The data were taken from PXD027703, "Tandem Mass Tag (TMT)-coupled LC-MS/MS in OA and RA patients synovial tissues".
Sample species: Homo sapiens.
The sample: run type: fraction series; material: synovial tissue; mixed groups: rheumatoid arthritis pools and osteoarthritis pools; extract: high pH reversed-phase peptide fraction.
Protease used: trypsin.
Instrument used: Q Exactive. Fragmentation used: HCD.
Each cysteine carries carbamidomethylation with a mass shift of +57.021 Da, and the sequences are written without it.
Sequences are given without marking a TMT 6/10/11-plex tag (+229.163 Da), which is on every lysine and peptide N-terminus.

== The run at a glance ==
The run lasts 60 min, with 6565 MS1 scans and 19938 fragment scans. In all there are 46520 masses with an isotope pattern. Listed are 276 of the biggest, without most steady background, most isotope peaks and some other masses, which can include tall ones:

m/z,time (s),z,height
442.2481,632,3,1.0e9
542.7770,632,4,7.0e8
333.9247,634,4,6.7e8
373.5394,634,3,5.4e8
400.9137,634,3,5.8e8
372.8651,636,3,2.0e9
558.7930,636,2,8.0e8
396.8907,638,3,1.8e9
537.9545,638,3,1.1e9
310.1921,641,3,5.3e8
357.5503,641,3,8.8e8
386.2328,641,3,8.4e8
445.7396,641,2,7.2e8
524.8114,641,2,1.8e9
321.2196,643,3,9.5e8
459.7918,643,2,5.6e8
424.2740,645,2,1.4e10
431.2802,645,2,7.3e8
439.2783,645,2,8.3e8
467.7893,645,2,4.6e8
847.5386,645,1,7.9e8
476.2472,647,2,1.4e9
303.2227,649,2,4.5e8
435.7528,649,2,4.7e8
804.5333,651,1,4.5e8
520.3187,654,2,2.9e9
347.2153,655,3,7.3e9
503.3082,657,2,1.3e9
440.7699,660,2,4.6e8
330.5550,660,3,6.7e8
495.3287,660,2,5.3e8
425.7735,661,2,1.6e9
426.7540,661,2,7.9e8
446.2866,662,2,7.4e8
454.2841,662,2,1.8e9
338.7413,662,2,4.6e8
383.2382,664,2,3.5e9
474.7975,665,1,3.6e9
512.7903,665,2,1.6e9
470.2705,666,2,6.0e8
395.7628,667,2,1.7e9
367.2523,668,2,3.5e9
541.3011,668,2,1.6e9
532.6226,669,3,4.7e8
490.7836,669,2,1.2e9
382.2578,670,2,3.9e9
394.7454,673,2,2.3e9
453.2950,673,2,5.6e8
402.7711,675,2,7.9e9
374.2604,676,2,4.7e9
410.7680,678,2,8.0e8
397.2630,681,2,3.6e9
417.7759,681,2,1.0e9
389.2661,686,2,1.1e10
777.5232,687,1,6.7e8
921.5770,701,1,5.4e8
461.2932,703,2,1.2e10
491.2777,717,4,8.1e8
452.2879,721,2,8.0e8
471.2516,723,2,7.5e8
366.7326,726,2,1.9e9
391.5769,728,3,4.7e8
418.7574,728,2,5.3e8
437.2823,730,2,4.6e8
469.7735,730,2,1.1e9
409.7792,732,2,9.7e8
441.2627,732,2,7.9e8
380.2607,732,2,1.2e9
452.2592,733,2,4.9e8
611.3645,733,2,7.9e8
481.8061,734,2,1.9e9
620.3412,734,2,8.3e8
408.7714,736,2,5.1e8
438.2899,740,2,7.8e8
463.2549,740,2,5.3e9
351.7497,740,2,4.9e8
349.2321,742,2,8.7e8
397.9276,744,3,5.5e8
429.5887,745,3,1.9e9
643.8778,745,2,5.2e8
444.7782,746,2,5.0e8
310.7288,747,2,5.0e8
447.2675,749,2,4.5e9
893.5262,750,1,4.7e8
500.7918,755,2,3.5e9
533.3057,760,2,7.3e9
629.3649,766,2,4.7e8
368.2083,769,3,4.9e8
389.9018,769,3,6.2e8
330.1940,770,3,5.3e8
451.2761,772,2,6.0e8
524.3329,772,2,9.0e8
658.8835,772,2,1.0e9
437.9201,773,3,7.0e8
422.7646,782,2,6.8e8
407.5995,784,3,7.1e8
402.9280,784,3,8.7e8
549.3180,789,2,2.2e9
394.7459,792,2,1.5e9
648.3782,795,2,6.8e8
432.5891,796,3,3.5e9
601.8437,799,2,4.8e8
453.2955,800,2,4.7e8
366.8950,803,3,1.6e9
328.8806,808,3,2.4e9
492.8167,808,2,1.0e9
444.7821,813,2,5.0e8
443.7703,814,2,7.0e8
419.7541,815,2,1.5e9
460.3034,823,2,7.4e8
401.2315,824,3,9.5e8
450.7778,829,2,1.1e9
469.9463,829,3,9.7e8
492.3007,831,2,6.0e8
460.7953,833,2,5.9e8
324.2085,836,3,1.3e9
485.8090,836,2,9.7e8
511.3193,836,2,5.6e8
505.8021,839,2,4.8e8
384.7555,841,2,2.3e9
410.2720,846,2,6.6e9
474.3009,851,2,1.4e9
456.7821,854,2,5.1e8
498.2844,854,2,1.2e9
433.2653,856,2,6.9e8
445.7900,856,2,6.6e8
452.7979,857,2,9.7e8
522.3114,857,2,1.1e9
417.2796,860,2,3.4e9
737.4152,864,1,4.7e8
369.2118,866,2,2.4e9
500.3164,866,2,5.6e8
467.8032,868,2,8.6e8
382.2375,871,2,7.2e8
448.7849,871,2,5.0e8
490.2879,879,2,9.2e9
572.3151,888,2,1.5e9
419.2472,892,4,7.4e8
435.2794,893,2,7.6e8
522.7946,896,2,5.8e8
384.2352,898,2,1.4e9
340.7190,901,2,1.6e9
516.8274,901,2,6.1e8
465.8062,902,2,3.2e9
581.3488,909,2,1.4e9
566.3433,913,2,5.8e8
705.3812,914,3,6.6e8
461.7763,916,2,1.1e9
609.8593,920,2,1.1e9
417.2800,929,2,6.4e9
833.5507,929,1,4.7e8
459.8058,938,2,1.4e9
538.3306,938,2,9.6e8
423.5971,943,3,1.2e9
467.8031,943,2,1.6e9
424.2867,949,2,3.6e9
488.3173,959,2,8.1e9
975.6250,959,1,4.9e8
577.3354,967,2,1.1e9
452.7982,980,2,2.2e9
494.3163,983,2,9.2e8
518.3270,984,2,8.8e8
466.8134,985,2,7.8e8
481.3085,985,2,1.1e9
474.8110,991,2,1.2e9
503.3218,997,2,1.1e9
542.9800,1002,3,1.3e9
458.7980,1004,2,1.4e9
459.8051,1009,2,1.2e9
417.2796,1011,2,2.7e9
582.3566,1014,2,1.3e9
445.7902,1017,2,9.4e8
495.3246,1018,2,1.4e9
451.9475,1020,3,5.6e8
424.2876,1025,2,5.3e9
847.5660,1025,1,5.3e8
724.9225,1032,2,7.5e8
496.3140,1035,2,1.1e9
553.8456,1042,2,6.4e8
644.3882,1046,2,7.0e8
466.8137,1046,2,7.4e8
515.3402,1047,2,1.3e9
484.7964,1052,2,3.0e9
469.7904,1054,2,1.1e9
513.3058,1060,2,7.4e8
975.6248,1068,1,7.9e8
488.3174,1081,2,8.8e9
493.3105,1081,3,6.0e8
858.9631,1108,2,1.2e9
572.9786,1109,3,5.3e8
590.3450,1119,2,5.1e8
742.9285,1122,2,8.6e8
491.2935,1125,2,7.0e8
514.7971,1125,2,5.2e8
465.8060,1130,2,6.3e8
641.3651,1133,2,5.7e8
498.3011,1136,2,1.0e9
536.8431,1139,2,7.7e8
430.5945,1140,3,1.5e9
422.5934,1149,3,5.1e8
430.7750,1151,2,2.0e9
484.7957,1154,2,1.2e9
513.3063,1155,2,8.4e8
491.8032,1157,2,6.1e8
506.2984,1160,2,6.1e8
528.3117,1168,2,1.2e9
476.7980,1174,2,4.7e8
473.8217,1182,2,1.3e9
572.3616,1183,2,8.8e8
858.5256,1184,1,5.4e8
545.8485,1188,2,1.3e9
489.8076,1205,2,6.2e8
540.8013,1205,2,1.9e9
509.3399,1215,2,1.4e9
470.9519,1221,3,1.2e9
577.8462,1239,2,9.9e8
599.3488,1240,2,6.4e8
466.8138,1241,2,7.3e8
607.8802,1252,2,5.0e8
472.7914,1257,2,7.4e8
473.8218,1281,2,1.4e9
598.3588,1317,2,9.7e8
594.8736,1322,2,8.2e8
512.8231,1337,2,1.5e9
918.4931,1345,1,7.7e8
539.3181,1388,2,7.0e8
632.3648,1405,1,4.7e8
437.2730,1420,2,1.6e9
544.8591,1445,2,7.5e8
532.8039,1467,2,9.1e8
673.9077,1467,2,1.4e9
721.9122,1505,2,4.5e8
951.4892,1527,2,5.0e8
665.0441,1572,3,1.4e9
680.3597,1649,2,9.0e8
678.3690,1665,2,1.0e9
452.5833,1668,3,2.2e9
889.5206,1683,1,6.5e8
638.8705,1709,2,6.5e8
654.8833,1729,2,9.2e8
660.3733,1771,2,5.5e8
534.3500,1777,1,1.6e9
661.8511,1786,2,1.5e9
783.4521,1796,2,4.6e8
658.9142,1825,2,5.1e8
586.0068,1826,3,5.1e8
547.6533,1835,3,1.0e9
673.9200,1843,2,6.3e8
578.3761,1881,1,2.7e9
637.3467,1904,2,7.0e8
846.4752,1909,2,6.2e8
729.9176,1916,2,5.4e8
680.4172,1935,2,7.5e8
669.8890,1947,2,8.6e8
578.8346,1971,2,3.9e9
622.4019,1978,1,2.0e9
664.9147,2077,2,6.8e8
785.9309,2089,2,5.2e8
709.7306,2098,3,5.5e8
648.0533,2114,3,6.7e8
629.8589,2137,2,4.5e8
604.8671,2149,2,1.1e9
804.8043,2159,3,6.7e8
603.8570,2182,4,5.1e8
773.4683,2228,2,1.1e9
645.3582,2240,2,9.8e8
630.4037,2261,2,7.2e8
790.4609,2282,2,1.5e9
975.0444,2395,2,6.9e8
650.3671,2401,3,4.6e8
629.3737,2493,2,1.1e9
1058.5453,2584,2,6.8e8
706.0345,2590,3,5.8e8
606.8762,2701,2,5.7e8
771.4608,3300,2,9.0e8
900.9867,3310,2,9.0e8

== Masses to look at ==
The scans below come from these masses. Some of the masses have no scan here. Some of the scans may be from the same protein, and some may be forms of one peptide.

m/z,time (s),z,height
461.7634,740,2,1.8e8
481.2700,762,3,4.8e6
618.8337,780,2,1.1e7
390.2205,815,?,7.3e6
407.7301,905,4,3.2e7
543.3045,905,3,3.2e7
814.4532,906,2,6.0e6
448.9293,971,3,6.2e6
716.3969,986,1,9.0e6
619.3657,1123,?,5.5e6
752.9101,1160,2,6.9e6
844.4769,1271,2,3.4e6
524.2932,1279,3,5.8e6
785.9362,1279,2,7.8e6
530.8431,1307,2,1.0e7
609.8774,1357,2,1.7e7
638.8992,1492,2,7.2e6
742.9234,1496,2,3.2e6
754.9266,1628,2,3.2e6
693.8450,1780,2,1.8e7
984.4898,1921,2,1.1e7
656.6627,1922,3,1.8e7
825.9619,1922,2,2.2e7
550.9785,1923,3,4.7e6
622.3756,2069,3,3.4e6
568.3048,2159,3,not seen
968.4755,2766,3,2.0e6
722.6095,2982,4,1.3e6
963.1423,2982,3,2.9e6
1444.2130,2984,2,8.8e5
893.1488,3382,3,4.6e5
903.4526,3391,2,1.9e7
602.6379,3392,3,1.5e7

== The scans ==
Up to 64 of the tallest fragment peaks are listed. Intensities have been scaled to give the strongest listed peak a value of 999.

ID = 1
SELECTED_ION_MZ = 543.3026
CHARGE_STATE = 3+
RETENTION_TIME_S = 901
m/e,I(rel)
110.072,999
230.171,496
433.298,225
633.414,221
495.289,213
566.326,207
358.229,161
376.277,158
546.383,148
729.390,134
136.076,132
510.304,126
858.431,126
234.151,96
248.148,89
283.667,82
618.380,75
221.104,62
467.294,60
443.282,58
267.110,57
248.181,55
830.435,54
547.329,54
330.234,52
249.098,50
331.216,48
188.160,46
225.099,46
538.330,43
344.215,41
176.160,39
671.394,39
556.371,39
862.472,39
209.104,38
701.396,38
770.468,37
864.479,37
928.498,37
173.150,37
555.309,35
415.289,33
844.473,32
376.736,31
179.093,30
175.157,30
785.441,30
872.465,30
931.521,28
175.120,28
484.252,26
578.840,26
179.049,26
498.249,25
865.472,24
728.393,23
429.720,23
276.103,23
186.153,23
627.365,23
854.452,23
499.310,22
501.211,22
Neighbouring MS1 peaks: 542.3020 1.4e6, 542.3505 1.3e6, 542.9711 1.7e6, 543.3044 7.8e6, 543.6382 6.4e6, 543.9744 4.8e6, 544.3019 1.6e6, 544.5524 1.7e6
What it could be:
* QHAYEHSLGK: 99%
Source protein: Perilipin-3 (PLIN3, O60664)
Interpreted peaks:
H immonium: 110.07
Y immonium: 136.08
HA internal: 209.10
HS internal: 225.10
intact tag: 230.17
b2^2+: 248.15
EH-H2O internal: 249.10
EH internal: 267.11
b3^2+: 283.67
a1: 330.23
b1: 358.23
y1: 376.28
y5-H2O^2+: 376.74
y2-H2O: 415.29
b5^2+: 429.72
y2: 433.30
a2: 467.29
b2: 495.29
b6^2+: 498.25
HAYE internal: 501.21
a3: 538.33
y3: 546.38
b3: 566.33
y4: 633.41
a4: 701.40
b4: 729.39
y5: 770.47
a5: 830.44
b5: 858.43

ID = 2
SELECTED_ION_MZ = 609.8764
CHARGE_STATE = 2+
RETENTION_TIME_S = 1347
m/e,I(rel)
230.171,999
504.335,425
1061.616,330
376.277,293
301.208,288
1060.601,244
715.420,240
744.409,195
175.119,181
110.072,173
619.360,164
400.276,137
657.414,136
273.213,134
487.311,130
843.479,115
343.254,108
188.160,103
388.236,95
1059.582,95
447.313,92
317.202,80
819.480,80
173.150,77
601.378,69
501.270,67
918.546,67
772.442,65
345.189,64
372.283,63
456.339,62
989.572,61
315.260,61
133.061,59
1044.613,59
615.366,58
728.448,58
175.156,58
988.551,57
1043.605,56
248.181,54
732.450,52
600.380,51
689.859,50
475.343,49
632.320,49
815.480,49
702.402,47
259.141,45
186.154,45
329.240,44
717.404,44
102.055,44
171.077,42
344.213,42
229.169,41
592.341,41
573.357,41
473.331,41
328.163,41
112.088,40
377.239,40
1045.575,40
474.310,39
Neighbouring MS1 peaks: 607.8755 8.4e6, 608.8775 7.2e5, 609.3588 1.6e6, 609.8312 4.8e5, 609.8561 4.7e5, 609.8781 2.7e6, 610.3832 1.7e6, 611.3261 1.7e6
What it could be:
* LGSLPVFTR: 60%
* AVQSLDK: 15%
More than one peptide fits the precursor and some of the fragments.
Source protein: Ankyrin repeat and protein kinase domain-containing protein 1 (ANKK1, Q8NFD2), if the peptide is right
Interpreted peaks under the best match:
R-NH3 immonium: 112.09
y1: 175.12
intact tag: 230.17
y2-NH3: 259.14
a1: 315.26
b1: 343.25
a2: 372.28
b2: 400.28
b3: 487.31
b4: 600.38
y5: 619.36
y6-NH3: 715.42
y6: 732.45
y7: 819.48
b8: 1044.61

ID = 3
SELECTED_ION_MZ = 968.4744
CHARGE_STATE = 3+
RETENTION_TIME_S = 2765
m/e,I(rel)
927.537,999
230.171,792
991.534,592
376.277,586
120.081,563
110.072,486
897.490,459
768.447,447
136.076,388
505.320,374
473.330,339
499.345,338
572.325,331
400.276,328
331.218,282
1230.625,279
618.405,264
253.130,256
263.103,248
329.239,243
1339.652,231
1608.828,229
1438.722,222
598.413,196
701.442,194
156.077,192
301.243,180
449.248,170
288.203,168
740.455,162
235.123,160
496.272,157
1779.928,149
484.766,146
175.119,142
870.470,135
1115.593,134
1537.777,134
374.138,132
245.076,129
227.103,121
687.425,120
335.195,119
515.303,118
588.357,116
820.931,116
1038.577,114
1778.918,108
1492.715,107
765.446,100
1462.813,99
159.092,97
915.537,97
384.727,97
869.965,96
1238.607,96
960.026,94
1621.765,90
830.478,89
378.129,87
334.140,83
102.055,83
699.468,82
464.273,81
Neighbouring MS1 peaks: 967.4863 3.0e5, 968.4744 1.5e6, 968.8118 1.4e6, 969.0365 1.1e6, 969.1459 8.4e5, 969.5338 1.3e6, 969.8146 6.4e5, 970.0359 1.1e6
What it could be:
* TPSGPVEAFDFDEYQPEM[Oxidation]LEK: 98%
Source protein: Collagen alpha-3(VI) chain (COL6A3, P12111)
Interpreted peaks:
E immonium: 102.06
F immonium: 120.08
Y immonium: 136.08
intact tag: 230.17
b1: 331.22
AFD internal: 334.14
PEM[Oxidation] internal: 374.14
y1: 376.28
DFD internal: 378.13
a2: 400.28
y6-CH4SO^2+: 464.27
y6^2+: 496.27
y2: 505.32
b3: 515.30
b4: 572.33
y3: 618.41
y4-CH4SO: 701.44
a6: 740.46
y4: 765.45
b6: 768.45
y5-CH4SO: 830.48
b7: 897.49
y6-CH4SO: 927.54
y6: 991.53
b9: 1115.59
b10: 1230.63
b12: 1492.72
b13: 1621.77

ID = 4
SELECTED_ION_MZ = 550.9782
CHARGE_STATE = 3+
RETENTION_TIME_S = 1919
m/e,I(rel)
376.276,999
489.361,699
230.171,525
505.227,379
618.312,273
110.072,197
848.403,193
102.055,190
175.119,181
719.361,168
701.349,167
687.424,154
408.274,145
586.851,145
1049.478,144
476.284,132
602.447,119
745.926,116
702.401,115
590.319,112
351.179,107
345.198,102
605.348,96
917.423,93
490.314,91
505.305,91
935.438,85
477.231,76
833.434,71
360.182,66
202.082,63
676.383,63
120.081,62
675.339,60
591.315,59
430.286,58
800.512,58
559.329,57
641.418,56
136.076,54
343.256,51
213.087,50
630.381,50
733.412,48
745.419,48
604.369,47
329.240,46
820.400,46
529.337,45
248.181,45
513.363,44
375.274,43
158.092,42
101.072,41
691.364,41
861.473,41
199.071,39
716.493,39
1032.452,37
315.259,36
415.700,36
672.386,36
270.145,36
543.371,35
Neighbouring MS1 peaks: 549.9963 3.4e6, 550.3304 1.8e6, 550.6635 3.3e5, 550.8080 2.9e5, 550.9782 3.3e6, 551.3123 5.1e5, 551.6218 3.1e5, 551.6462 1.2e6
What it could be:
* DCLTESNLIK: 99%
Source protein: Protein-glutamine gamma-glutamyltransferase 2 (TGM2, P21980)
Interpreted peaks:
E immonium: 102.06
SN internal: 202.08
intact tag: 230.17
b1: 345.20
y1: 376.28
a2: 477.23
y2: 489.36
b2: 505.23
a3: 590.32
y3: 602.45
b3: 618.31
a4: 691.36
b4-H2O: 701.35
y4: 716.49
b4: 719.36
b5: 848.40
b6-H2O: 917.42
b6: 935.44
b7-NH3: 1032.45
b7: 1049.48

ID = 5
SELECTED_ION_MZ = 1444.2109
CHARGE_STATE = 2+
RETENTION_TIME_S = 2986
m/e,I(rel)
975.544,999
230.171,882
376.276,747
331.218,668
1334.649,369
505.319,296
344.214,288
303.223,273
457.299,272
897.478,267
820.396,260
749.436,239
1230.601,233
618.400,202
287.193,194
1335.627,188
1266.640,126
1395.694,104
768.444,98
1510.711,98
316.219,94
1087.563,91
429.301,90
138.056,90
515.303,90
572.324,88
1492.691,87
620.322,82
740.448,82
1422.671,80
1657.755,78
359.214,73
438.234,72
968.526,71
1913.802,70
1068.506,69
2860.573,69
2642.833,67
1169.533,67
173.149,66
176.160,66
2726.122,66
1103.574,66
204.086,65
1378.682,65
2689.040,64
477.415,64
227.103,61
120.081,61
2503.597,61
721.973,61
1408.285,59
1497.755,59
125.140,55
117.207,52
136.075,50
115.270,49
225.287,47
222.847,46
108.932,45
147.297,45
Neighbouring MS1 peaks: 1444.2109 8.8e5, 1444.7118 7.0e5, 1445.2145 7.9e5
Relative to scan 3, the neutral mass is about 15.99 Da lighter. The peaks in common include that scan's b4, b6, b7, b10, b12, y1, y2 and y3. Shifted by that mass: that scan's y4 to 749.44, y6 to 975.54.
What it could be:
* TPSGPVEAFDFDEYQPEMLEK: 99%
Source protein: Collagen alpha-3(VI) chain (COL6A3, P12111)
Interpreted peaks:
F immonium: 120.08
Y immonium: 136.08
PE internal: 227.10
intact tag: 230.17
a1: 303.22
b1: 331.22
y1: 376.28
PSGPV internal: 438.23
y2: 505.32
b3: 515.30
b4: 572.32
y3: 618.40
a6: 740.45
y4: 749.44
b6: 768.44
y11-H2O^2+: 820.40
b7: 897.48
b8: 968.53
y6: 975.54
b10: 1230.60
y8: 1266.64
y9-NH3: 1378.68
y9: 1395.69
b12: 1492.69
y10: 1510.71

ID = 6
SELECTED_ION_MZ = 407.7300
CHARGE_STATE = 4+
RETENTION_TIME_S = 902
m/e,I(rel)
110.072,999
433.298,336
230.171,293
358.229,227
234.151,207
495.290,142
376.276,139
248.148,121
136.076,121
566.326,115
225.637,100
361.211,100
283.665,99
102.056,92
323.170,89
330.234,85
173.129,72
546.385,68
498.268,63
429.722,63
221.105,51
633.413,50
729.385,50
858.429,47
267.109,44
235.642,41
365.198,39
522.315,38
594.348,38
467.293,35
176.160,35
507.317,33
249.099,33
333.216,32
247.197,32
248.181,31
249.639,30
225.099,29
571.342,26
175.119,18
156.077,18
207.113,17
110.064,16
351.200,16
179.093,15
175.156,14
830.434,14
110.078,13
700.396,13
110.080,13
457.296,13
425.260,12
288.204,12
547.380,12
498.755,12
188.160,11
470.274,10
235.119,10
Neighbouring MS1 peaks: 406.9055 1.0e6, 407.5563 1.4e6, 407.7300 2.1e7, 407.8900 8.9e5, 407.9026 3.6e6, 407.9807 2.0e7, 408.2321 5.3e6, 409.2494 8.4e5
Same neutral mass as scan 1, at another charge and at about the same time. Shared peaks include that scan's b3^2+, b4, b5, b5^2+, y1, y2, y3 and y4.
What it could be:
* QHAYEHSLGK: 99%
Source protein: Perilipin-3 (PLIN3, O60664)
Interpreted peaks:
E immonium: 102.06
H immonium: 110.07
Y immonium: 136.08
HS internal: 225.10
intact tag: 230.17
b2^2+: 248.15
EH-H2O internal: 249.10
EH internal: 267.11
b3^2+: 283.67
a1: 330.23
b1: 358.23
b4^2+: 365.20
y1: 376.28
b5^2+: 429.72
y2: 433.30
a2: 467.29
b2: 495.29
y3: 546.39
b3: 566.33
y4: 633.41
b4: 729.39
a5: 830.43
b5: 858.43

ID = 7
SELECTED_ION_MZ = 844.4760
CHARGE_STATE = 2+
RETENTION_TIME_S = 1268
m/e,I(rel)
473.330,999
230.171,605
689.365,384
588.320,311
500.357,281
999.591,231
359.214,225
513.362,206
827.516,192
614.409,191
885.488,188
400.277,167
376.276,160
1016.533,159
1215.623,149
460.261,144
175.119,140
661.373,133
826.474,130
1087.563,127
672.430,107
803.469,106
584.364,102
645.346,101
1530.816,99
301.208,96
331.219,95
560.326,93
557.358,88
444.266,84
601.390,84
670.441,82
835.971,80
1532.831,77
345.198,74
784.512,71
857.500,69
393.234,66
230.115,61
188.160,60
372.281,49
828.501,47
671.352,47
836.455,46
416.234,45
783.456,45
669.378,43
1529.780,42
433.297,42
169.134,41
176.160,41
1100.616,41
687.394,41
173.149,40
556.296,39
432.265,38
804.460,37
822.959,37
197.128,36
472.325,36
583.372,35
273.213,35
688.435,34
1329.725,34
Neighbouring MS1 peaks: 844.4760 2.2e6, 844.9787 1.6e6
What it could be:
* ETQTPVMAQPK: 99%
Source protein: Cytoplasmic dynein 1 intermediate chain 2 (DYNC1I2, Q13409)
Interpreted peaks:
PV-CO internal: 169.13
PV internal: 197.13
TQ internal: 230.12
intact tag: 230.17
a1: 331.22
b1: 359.21
y1: 376.28
a2: 432.27
b2: 460.26
y2: 473.33
a3: 560.33
y3-NH3: 584.36
b3: 588.32
y3: 601.39
a4: 661.37
b4-H2O: 671.35
y4: 672.43
b4: 689.37
y5: 803.47
precursor-NH3^2+: 835.97
a6: 857.50
b6: 885.49
y7: 999.59
b7: 1016.53
b8: 1087.56
y8: 1100.62
b9: 1215.62
y10: 1329.73

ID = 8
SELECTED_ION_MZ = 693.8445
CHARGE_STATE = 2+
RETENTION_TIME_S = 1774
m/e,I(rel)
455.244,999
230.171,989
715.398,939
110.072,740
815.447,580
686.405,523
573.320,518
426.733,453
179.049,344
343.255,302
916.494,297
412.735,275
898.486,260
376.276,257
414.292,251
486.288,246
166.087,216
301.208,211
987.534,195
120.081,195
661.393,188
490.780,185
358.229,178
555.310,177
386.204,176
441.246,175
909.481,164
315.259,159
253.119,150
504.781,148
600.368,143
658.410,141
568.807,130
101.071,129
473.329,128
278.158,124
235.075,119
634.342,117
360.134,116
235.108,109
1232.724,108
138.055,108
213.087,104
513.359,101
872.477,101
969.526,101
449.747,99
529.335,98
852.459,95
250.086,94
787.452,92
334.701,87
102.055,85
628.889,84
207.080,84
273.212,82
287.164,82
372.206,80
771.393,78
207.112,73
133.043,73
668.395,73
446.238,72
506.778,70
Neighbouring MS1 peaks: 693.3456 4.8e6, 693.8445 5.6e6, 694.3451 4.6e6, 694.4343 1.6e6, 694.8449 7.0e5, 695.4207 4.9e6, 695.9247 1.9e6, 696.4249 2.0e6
What it could be:
* QQSLETAM[Oxidation]SF: 99%
Source protein: Collagen alpha-3(VI) chain (COL6A3, P12111)
Interpreted peaks:
Q immonium: 101.07
E immonium: 102.06
F immonium: 120.08
y1: 166.09
intact tag: 230.17
y2-H2O: 235.11
y2: 253.12
b1: 358.23
b2: 486.29
b3-H2O: 555.31
b3: 573.32
a4: 658.41
b4-H2O: 668.40
b4: 686.41
a5: 787.45
b5: 815.45
b6-H2O: 898.49
b6: 916.49
b7-H2O: 969.53
b7: 987.53

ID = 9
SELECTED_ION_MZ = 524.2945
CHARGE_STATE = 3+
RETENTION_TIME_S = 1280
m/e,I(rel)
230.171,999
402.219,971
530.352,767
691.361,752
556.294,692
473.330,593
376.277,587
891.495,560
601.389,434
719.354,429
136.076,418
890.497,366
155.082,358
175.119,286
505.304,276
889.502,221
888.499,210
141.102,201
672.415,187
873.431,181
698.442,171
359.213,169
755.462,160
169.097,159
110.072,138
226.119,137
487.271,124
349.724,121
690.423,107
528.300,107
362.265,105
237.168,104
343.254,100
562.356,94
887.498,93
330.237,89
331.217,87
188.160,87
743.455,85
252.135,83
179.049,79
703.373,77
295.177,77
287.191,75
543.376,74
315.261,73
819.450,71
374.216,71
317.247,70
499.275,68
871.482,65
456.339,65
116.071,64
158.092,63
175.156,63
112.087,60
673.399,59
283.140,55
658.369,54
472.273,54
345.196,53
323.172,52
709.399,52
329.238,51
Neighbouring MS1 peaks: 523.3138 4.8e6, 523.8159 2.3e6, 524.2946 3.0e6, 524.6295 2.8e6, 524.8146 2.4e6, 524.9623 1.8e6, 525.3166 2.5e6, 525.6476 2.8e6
What it could be:
* GDPGYPGPAGPK: 99%
Source protein: Collagen alpha-3(VI) chain (COL6A3, P12111)
Interpreted peaks:
Y immonium: 136.08
PA-CO internal: 141.10
PG internal: 155.08
PA internal: 169.10
GPA internal: 226.12
intact tag: 230.17
y2^2+: 237.17
PGP internal: 252.14
GPAG internal: 283.14
b1: 287.19
PGPA internal: 323.17
y5^2+: 349.72
y1: 376.28
b2: 402.22
y2: 473.33
b3: 499.28
a4: 528.30
y3: 530.35
b4: 556.29
y4: 601.39
a5: 691.36
y5: 698.44
b5: 719.35
y6: 755.46
b7: 873.43

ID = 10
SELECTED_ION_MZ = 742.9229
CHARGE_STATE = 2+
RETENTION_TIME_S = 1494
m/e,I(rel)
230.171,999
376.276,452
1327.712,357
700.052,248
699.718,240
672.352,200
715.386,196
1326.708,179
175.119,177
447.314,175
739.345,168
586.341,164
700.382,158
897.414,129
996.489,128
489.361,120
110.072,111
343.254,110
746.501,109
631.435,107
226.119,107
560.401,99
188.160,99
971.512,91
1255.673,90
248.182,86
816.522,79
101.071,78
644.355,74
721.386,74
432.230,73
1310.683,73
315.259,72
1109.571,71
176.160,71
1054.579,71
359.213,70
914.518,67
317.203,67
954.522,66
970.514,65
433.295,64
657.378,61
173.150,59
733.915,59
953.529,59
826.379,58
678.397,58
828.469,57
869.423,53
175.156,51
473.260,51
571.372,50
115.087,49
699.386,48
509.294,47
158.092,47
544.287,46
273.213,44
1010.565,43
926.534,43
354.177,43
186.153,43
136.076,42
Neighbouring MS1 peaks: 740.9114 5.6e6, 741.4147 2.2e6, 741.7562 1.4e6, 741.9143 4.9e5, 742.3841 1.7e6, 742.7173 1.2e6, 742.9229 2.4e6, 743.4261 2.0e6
What it could be:
* ENLALQNVQAR: 90%
Source protein: Glutamine-dependent NAD(+) synthetase (NADSYN1, Q6IA69)
Interpreted peaks:
Q immonium: 101.07
y1-NH3: 158.09
y1: 175.12
intact tag: 230.17
b1: 359.21
b2: 473.26
b3: 586.34
b4: 657.38
y6: 715.39
precursor-H2O^2+: 733.92
y7: 828.47
Probable co-eluting peptide: EQGQAPITPQQGQALAK, 3+, precursor 741.76. Ions: y1 376.28, y2 447.31, y3 560.40, y4 631.44, b4 672.35, b7 953.53, b8 1054.58

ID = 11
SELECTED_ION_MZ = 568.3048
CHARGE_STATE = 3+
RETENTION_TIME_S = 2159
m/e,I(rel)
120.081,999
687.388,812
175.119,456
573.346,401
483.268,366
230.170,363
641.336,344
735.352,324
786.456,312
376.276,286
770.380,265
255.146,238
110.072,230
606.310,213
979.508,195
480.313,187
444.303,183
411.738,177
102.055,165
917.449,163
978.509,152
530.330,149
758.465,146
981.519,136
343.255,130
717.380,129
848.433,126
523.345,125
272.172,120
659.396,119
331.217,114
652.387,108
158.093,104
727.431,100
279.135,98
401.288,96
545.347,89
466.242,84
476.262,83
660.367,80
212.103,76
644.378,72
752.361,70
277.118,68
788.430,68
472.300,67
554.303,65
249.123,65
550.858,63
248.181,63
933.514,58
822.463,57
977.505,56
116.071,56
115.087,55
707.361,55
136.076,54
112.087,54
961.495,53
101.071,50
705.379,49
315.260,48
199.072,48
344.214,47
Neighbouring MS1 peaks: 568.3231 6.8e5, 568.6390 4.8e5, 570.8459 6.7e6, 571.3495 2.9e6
What it could be:
* TIENVFESAPNPR: 99%
Source protein: Collagen alpha-3(VI) chain (COL6A3, P12111)
Interpreted peaks:
E immonium: 102.06
R-NH3 immonium: 112.09
F immonium: 120.08
y1-NH3: 158.09
y1: 175.12
PN internal: 212.10
intact tag: 230.17
FE-CO internal: 249.12
y2-NH3: 255.15
y2: 272.17
FE internal: 277.12
b1: 331.22
b2: 444.30
y4-NH3: 466.24
y4: 483.27
a3: 545.35
y5: 554.30
b3: 573.35
y6: 641.34
a4: 659.40
b4: 687.39
a5: 758.47
y7: 770.38
b5: 786.46
y8: 917.45

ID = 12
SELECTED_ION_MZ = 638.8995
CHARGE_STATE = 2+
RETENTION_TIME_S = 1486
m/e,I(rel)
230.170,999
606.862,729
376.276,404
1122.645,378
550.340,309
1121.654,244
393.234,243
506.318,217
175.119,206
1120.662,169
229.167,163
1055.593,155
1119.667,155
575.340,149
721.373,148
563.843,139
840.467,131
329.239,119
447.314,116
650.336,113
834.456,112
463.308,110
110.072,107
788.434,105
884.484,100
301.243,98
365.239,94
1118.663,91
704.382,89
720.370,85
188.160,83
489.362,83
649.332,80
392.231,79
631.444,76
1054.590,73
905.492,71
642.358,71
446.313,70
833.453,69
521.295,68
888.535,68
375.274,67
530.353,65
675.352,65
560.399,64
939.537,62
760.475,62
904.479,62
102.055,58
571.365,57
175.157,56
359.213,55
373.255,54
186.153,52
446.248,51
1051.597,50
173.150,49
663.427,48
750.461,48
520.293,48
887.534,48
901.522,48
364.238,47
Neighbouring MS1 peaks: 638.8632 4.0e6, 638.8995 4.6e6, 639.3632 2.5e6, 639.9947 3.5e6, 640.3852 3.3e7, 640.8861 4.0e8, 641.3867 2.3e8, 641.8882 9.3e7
What it could be:
* ENTTLLK: 90%
Source protein: Leiomodin-1 (LMOD1, P29536)
Interpreted peaks:
E immonium: 102.06
intact tag: 230.17
b1: 359.21
y1: 376.28
y2: 489.36
b4: 675.35
b5: 788.43
b6: 901.52

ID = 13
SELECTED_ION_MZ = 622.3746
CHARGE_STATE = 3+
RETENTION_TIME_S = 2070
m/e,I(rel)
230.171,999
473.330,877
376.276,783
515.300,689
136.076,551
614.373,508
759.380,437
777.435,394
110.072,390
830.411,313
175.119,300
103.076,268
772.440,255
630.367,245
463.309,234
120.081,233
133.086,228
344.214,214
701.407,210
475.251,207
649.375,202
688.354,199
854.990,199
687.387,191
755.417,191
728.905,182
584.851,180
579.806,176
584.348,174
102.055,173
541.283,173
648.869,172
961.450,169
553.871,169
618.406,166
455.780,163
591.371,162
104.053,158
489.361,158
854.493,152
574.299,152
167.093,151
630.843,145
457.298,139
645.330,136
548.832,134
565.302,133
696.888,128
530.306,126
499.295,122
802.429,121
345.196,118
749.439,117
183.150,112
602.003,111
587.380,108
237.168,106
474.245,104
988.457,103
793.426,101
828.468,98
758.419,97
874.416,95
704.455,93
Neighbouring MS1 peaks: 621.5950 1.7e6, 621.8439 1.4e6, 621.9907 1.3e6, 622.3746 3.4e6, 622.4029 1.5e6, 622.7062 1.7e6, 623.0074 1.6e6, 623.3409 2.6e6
What it could be:
* DELGDYLKPK: 95%
Source protein: Large ribosomal subunit protein mL46 (MRPL46, Q9H2W6)
Interpreted peaks:
E immonium: 102.06
Y immonium: 136.08
intact tag: 230.17
y2^2+: 237.17
b1: 345.20
y1: 376.28
y2: 473.33
b2: 474.25
y5^2+: 553.87
b8^2+: 696.89
DYLK internal: 749.44
b5: 759.38

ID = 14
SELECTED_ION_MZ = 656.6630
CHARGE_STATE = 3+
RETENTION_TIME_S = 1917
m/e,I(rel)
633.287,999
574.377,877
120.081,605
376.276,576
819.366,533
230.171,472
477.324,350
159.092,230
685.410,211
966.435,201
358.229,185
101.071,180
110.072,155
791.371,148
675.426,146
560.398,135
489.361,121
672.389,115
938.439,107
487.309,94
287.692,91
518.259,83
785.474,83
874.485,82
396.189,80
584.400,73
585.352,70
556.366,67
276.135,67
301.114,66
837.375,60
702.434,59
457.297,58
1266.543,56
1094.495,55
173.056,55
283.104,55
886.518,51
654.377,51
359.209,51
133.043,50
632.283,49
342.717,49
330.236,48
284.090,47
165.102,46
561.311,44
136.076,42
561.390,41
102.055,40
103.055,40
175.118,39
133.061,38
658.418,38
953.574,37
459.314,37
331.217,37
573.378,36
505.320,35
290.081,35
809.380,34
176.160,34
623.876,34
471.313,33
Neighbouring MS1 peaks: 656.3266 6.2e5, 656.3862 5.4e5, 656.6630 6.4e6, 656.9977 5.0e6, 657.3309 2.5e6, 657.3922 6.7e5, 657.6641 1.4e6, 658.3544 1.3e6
What it could be:
* QCDWFQGDQPTK: 99%
Source protein: Collagen alpha-3(VI) chain (COL6A3, P12111)
Interpreted peaks:
Q immonium: 101.07
F immonium: 120.08
C(cam) immonium: 133.04
W immonium: 159.09
GD internal: 173.06
intact tag: 230.17
FQ internal: 276.14
y3^2+: 287.69
QGD internal: 301.11
a1: 330.24
y4-H2O^2+: 342.72
b1: 358.23
y1: 376.28
y2-H2O: 459.31
y2: 477.32
b2: 518.26
y3-H2O: 556.37
y3: 574.38
b3: 633.29
y4-NH3: 685.41
y4: 702.43
a4: 791.37
b4: 819.37
y6: 874.49
a5: 938.44
b5: 966.44
b6: 1094.50
b8: 1266.54

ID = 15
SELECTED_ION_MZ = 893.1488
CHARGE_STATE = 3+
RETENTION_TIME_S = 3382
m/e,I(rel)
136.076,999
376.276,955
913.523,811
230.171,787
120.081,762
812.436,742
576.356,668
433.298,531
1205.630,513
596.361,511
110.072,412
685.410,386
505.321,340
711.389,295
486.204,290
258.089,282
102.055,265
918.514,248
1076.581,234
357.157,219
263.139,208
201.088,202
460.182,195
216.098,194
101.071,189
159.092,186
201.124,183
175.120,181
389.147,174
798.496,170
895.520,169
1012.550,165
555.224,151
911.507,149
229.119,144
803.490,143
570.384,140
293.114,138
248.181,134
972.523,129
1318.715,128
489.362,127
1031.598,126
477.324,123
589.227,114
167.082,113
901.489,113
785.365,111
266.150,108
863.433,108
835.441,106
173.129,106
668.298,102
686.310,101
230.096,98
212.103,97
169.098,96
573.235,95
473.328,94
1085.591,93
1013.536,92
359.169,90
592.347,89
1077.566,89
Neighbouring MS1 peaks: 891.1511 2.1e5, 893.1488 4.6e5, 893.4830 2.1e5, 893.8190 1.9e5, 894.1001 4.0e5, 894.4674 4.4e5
What it could be:
* NLLDLDYELAEQLDNIAEK: 99%
Source protein: Collagen alpha-3(VI) chain (COL6A3, P12111)
Interpreted peaks:
Q immonium: 101.07
E immonium: 102.06
Y immonium: 136.08
intact tag: 230.17
y1: 376.28
y2: 505.32
b3: 570.38
y3: 576.36
b4: 685.41
b5: 798.50
y5: 803.49
b6-H2O: 895.52
y6-NH3: 901.49
b6: 913.52
y6: 918.51
y7: 1031.60
b7: 1076.58
b8: 1205.63
b9: 1318.72

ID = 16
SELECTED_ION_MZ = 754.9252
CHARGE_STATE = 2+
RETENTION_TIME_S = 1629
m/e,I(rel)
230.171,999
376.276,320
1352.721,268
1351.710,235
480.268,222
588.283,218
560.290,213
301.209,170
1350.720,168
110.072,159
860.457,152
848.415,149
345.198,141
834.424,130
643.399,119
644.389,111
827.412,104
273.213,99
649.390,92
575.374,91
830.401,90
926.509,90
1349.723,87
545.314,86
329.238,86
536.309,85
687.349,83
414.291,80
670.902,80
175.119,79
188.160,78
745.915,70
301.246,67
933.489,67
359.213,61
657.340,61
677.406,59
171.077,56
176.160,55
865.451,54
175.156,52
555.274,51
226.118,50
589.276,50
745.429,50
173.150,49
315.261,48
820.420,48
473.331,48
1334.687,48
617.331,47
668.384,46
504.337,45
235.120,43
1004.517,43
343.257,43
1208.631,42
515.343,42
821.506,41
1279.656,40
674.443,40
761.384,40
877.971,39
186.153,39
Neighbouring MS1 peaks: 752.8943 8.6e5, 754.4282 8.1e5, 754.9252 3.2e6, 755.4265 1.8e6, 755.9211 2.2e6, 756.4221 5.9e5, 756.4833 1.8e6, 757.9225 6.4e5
What it could be:
* ALTETDICK: 99%
Source protein: Collagen alpha-3(VI) chain (COL6A3, P12111)
Interpreted peaks:
intact tag: 230.17
a1: 273.21
b1: 301.21
y1: 376.28
b2: 414.29
b3: 515.34
y2: 536.31
b4: 644.39
y3: 649.39
b5: 745.43
precursor-H2O^2+: 745.92
b6: 860.46
y5: 865.45
y8: 1208.63

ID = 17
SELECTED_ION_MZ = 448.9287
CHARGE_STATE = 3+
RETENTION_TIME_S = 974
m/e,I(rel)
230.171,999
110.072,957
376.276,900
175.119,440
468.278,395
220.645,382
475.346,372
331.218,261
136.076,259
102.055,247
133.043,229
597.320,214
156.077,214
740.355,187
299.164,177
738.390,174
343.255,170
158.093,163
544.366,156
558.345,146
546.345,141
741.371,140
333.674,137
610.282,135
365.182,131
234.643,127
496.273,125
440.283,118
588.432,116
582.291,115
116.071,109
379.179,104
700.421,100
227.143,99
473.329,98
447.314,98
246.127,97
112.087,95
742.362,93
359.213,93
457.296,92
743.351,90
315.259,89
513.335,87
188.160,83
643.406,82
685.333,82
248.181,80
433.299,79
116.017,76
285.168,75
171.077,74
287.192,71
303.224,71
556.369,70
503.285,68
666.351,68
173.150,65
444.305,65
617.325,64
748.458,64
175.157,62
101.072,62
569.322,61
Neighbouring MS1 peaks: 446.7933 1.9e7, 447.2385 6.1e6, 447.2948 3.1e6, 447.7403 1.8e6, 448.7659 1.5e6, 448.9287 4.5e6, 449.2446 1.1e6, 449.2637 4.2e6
What it could be:
* THECLVK: 99%
Source protein: Pleckstrin homology domain-containing family A member 2 (PLEKHA2, Q9HB19)
Interpreted peaks:
E immonium: 102.06
H immonium: 110.07
C(cam) immonium: 133.04
intact tag: 230.17
b2^2+: 234.64
b3^2+: 299.16
a1: 303.22
b1: 331.22
y1: 376.28
b4^2+: 379.18
a2: 440.28
b2: 468.28
y2: 475.35
a3: 569.32
y3: 588.43
b3: 597.32
y4: 748.46

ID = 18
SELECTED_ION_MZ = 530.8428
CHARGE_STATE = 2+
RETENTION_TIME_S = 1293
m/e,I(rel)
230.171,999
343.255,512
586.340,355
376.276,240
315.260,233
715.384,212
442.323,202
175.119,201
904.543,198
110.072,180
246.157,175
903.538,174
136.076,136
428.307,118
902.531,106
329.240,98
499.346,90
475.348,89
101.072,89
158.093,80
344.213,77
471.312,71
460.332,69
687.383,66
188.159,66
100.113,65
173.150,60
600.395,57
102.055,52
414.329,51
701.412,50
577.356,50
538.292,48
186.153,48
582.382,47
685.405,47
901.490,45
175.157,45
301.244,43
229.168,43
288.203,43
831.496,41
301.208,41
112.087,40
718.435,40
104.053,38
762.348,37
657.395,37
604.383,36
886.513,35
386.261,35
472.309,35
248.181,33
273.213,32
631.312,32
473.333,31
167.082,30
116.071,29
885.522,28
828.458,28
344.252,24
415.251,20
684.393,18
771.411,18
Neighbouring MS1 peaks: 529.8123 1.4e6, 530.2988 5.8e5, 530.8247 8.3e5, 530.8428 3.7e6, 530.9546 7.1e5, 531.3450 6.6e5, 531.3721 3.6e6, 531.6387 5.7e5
What it could be: unidentified

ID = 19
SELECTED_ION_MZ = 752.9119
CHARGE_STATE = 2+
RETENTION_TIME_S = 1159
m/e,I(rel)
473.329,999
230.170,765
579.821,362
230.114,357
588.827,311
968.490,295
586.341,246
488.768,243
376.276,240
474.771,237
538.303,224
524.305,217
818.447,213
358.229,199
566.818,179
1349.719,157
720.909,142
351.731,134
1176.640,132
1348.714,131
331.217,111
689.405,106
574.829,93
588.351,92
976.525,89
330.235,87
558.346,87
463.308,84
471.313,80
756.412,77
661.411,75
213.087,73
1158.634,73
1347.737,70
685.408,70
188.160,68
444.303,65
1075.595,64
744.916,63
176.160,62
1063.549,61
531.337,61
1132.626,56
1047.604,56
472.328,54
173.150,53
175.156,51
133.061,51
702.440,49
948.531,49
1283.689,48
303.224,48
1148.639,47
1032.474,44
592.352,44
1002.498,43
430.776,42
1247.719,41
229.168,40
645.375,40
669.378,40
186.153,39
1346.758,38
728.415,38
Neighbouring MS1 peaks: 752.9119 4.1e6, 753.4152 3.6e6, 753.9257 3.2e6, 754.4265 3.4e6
What it could be:
* QLDM[Oxidation]SPDPK: 99%
Source protein: Collagen alpha-3(VI) chain (COL6A3, P12111)
Interpreted peaks:
intact tag: 230.17
a1: 330.24
b1: 358.23
y1: 376.28
b2: 471.31
y2: 473.33
a3: 558.35
b3: 586.34
y3: 588.35
b4-CH4SO: 669.38
y4: 685.41
precursor-CH4SO^2+: 720.91
b5-CH4SO: 756.41
b7-CH4SO: 968.49

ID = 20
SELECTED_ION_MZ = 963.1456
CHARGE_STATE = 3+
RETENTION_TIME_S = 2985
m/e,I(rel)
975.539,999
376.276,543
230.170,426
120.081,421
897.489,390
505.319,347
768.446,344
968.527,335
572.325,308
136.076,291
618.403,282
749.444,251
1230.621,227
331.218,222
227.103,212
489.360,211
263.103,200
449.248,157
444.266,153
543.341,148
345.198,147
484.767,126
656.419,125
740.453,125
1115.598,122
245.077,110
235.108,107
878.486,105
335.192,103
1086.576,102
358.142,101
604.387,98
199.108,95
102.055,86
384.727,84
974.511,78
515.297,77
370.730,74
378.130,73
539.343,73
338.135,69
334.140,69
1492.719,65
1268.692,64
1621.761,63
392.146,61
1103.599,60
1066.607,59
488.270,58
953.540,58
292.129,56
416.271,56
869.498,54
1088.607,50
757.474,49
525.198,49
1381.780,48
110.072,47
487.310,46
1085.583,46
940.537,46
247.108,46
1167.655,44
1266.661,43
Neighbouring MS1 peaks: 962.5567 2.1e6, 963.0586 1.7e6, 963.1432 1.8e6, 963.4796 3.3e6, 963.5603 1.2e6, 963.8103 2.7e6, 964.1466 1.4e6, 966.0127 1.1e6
Same neutral mass as scan 5, in a different charge state and at about the same time. The peaks in common include that scan's b10, b12, y1, y2, y3, y4, y6 and y8.
What it could be:
* TPSGPVEAFDFDEYQPEMLEK: 99%
Source protein: Collagen alpha-3(VI) chain (COL6A3, P12111)
Interpreted peaks:
E immonium: 102.06
F immonium: 120.08
Y immonium: 136.08
PE-CO internal: 199.11
PE internal: 227.10
intact tag: 230.17
FD-CO internal: 235.11
DE internal: 245.08
FD internal: 263.10
YQ internal: 292.13
b1: 331.22
AFD internal: 334.14
PEM internal: 358.14
y1: 376.28
DFD internal: 378.13
FDE internal: 392.15
a3: 487.31
y6^2+: 488.27
y2: 505.32
FDFD internal: 525.20
b4: 572.33
y3: 618.40
a6: 740.45
y4: 749.44
b6: 768.45
a7: 869.50
y5: 878.49
b7: 897.49
a8: 940.54
b8: 968.53
y6: 975.54
y7-H2O: 1085.58
y7-NH3: 1086.58
y7: 1103.60
b9: 1115.60
b10: 1230.62
y8: 1266.66
b12: 1492.72
b13: 1621.76

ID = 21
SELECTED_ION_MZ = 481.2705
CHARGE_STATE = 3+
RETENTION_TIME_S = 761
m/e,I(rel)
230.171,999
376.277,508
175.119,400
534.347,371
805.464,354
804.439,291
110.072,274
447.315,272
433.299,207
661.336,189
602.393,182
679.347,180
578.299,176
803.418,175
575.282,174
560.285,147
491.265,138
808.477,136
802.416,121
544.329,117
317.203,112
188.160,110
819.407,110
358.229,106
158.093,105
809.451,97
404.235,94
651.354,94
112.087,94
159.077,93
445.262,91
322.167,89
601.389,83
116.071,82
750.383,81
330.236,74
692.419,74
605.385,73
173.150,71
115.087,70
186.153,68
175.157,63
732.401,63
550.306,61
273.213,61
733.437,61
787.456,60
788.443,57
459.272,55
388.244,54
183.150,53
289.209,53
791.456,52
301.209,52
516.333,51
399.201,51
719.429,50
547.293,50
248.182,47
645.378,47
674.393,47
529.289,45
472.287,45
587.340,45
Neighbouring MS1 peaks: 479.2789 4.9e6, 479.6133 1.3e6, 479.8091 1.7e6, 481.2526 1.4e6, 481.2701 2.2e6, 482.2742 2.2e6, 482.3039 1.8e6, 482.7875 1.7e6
What it could be:
* GATDSYIEK: 90%
Source protein: DNA-directed RNA polymerase III subunit RPC2 (POLR3B, Q9NW08)
Interpreted peaks:
intact tag: 230.17
a2: 330.24
b2: 358.23
y1: 376.28
b3: 459.27
b5: 661.34

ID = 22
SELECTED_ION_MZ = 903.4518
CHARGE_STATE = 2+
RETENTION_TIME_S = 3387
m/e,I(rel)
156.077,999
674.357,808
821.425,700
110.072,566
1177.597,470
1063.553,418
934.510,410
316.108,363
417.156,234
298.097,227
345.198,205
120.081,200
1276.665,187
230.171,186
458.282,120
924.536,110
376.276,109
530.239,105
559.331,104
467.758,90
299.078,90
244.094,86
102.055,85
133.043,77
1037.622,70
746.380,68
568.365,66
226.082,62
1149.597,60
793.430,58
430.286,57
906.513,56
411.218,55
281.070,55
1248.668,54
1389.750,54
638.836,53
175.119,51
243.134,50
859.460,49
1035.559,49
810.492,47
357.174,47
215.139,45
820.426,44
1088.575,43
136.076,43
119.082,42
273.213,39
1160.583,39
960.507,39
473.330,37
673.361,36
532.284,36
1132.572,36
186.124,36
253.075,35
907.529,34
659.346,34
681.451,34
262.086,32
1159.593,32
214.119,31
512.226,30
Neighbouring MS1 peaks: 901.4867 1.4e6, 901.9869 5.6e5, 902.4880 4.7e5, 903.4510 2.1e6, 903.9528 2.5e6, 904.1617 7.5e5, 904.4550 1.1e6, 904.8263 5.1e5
What it could be:
* DLTDFLENVLTCH: 99%
Source protein: Collagen alpha-3(VI) chain (COL6A3, P12111)
Interpreted peaks:
E immonium: 102.06
H immonium: 110.07
F immonium: 120.08
C(cam) immonium: 133.04
y1: 156.08
NV-CO internal: 186.12
NV internal: 214.12
LT internal: 215.14
EN-H2O internal: 226.08
intact tag: 230.17
LE internal: 243.13
EN internal: 244.09
TC internal: 262.09
y2-H2O: 298.10
y2: 316.11
b1: 345.20
LEN internal: 357.17
y3: 417.16
a2: 430.29
b2: 458.28
y4-H2O: 512.23
y4: 530.24
b3: 559.33
b4: 674.36
a5: 793.43
b5: 821.43
a6: 906.51
b6: 934.51
a7: 1035.56
b7: 1063.55
a8: 1149.60
b8-H2O: 1159.59
b8: 1177.60
a9: 1248.67
b9: 1276.67
b10: 1389.75

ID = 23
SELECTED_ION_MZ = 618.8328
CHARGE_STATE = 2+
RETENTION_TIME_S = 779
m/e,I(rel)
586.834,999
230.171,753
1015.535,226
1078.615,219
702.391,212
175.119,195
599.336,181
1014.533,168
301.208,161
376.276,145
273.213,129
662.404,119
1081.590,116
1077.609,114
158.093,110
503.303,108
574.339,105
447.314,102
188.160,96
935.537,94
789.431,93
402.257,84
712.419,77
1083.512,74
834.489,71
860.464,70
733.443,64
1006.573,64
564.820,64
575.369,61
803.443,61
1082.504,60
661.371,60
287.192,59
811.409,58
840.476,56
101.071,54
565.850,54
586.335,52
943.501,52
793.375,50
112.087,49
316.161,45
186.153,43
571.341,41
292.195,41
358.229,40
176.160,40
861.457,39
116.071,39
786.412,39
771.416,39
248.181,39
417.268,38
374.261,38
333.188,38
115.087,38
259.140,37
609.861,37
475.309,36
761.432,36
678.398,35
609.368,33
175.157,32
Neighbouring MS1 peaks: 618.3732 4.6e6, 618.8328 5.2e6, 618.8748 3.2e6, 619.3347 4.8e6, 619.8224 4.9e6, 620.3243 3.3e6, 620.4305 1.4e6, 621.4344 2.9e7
What it could be:
* GM[Oxidation]TQLQGTR: 90%
Source protein: Collagen alpha-3(VI) chain (COL6A3, P12111)
Interpreted peaks:
Q immonium: 101.07
R-NH3 immonium: 112.09
y1-NH3: 158.09
y1: 175.12
intact tag: 230.17
y2-NH3: 259.14
b1: 287.19
y3-NH3: 316.16
y3: 333.19
y5: 574.34
precursor-CH4SO^2+: 586.83
b4-CH4SO: 599.34
y6: 702.39
b5-CH4SO: 712.42
y7-NH3: 786.41
y7: 803.44
b6-CH4SO: 840.48
b7-H2O: 943.50
Probable co-eluting peptide: ATTASQAK, 2+, precursor 618.37. Ions: y1 376.28, b2 402.26, y2 447.31, b3 503.30, y3 575.37, b5 661.37, y4 662.40, y5 733.44, b6 789.43, y6 834.49, b7 860.46, y7 935.54

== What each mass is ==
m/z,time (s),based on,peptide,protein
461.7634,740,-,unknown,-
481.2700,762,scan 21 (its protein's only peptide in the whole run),GATDSYIEK,POLR3B (rests on one peptide)
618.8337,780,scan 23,GM[Oxidation]TQLQGTR,COL6A3
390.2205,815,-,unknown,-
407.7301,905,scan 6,QHAYEHSLGK,PLIN3
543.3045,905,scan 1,QHAYEHSLGK,PLIN3
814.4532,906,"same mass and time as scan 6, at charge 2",QHAYEHSLGK,PLIN3
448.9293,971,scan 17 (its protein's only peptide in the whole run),THECLVK,PLEKHA2 (rests on one peptide)
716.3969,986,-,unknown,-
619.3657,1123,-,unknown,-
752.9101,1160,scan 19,QLDM[Oxidation]SPDPK,COL6A3
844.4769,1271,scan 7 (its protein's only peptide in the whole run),ETQTPVMAQPK,DYNC1I2 (rests on one peptide)
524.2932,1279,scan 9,GDPGYPGPAGPK,COL6A3
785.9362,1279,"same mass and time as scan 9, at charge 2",GDPGYPGPAGPK,COL6A3
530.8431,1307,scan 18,unknown,-
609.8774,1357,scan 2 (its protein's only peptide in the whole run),LGSLPVFTR (uncertain),"ANKK1, if the peptide is right (rests on one peptide)"
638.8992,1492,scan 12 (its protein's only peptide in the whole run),ENTTLLK,LMOD1 (rests on one peptide)
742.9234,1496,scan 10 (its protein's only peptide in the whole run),ENLALQNVQAR,NADSYN1 (rests on one peptide)
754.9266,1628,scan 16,ALTETDICK,COL6A3
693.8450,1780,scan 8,QQSLETAM[Oxidation]SF,COL6A3
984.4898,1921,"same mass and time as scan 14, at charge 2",QCDWFQGDQPTK,COL6A3
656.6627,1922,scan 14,QCDWFQGDQPTK,COL6A3
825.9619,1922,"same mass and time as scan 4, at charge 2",DCLTESNLIK,TGM2
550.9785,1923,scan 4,DCLTESNLIK,TGM2
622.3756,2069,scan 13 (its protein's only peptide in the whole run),DELGDYLKPK,MRPL46 (rests on one peptide)
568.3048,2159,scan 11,TIENVFESAPNPR,COL6A3
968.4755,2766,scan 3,TPSGPVEAFDFDEYQPEM[Oxidation]LEK,COL6A3
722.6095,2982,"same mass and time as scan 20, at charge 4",TPSGPVEAFDFDEYQPEMLEK,COL6A3
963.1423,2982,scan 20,TPSGPVEAFDFDEYQPEMLEK,COL6A3
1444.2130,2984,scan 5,TPSGPVEAFDFDEYQPEMLEK,COL6A3
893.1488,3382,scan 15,NLLDLDYELAEQLDNIAEK,COL6A3
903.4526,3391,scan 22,DLTDFLENVLTCH,COL6A3
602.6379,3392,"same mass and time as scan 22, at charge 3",DLTDFLENVLTCH,COL6A3

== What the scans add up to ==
- Scans 3, 5, 8, 9, 11, 14, 15, 16, 19, 20, 22 and 23: 10 peptides of Collagen alpha-3(VI) chain (COL6A3, P12111). These scans cover residues 1893-1913, 2009-2027, 2356-2367, 2484-2493, 2573-2585, 2648-2656, 2705-2713, 2722-2734, 2835-2846 and 3105-3113 of its 3177 residues.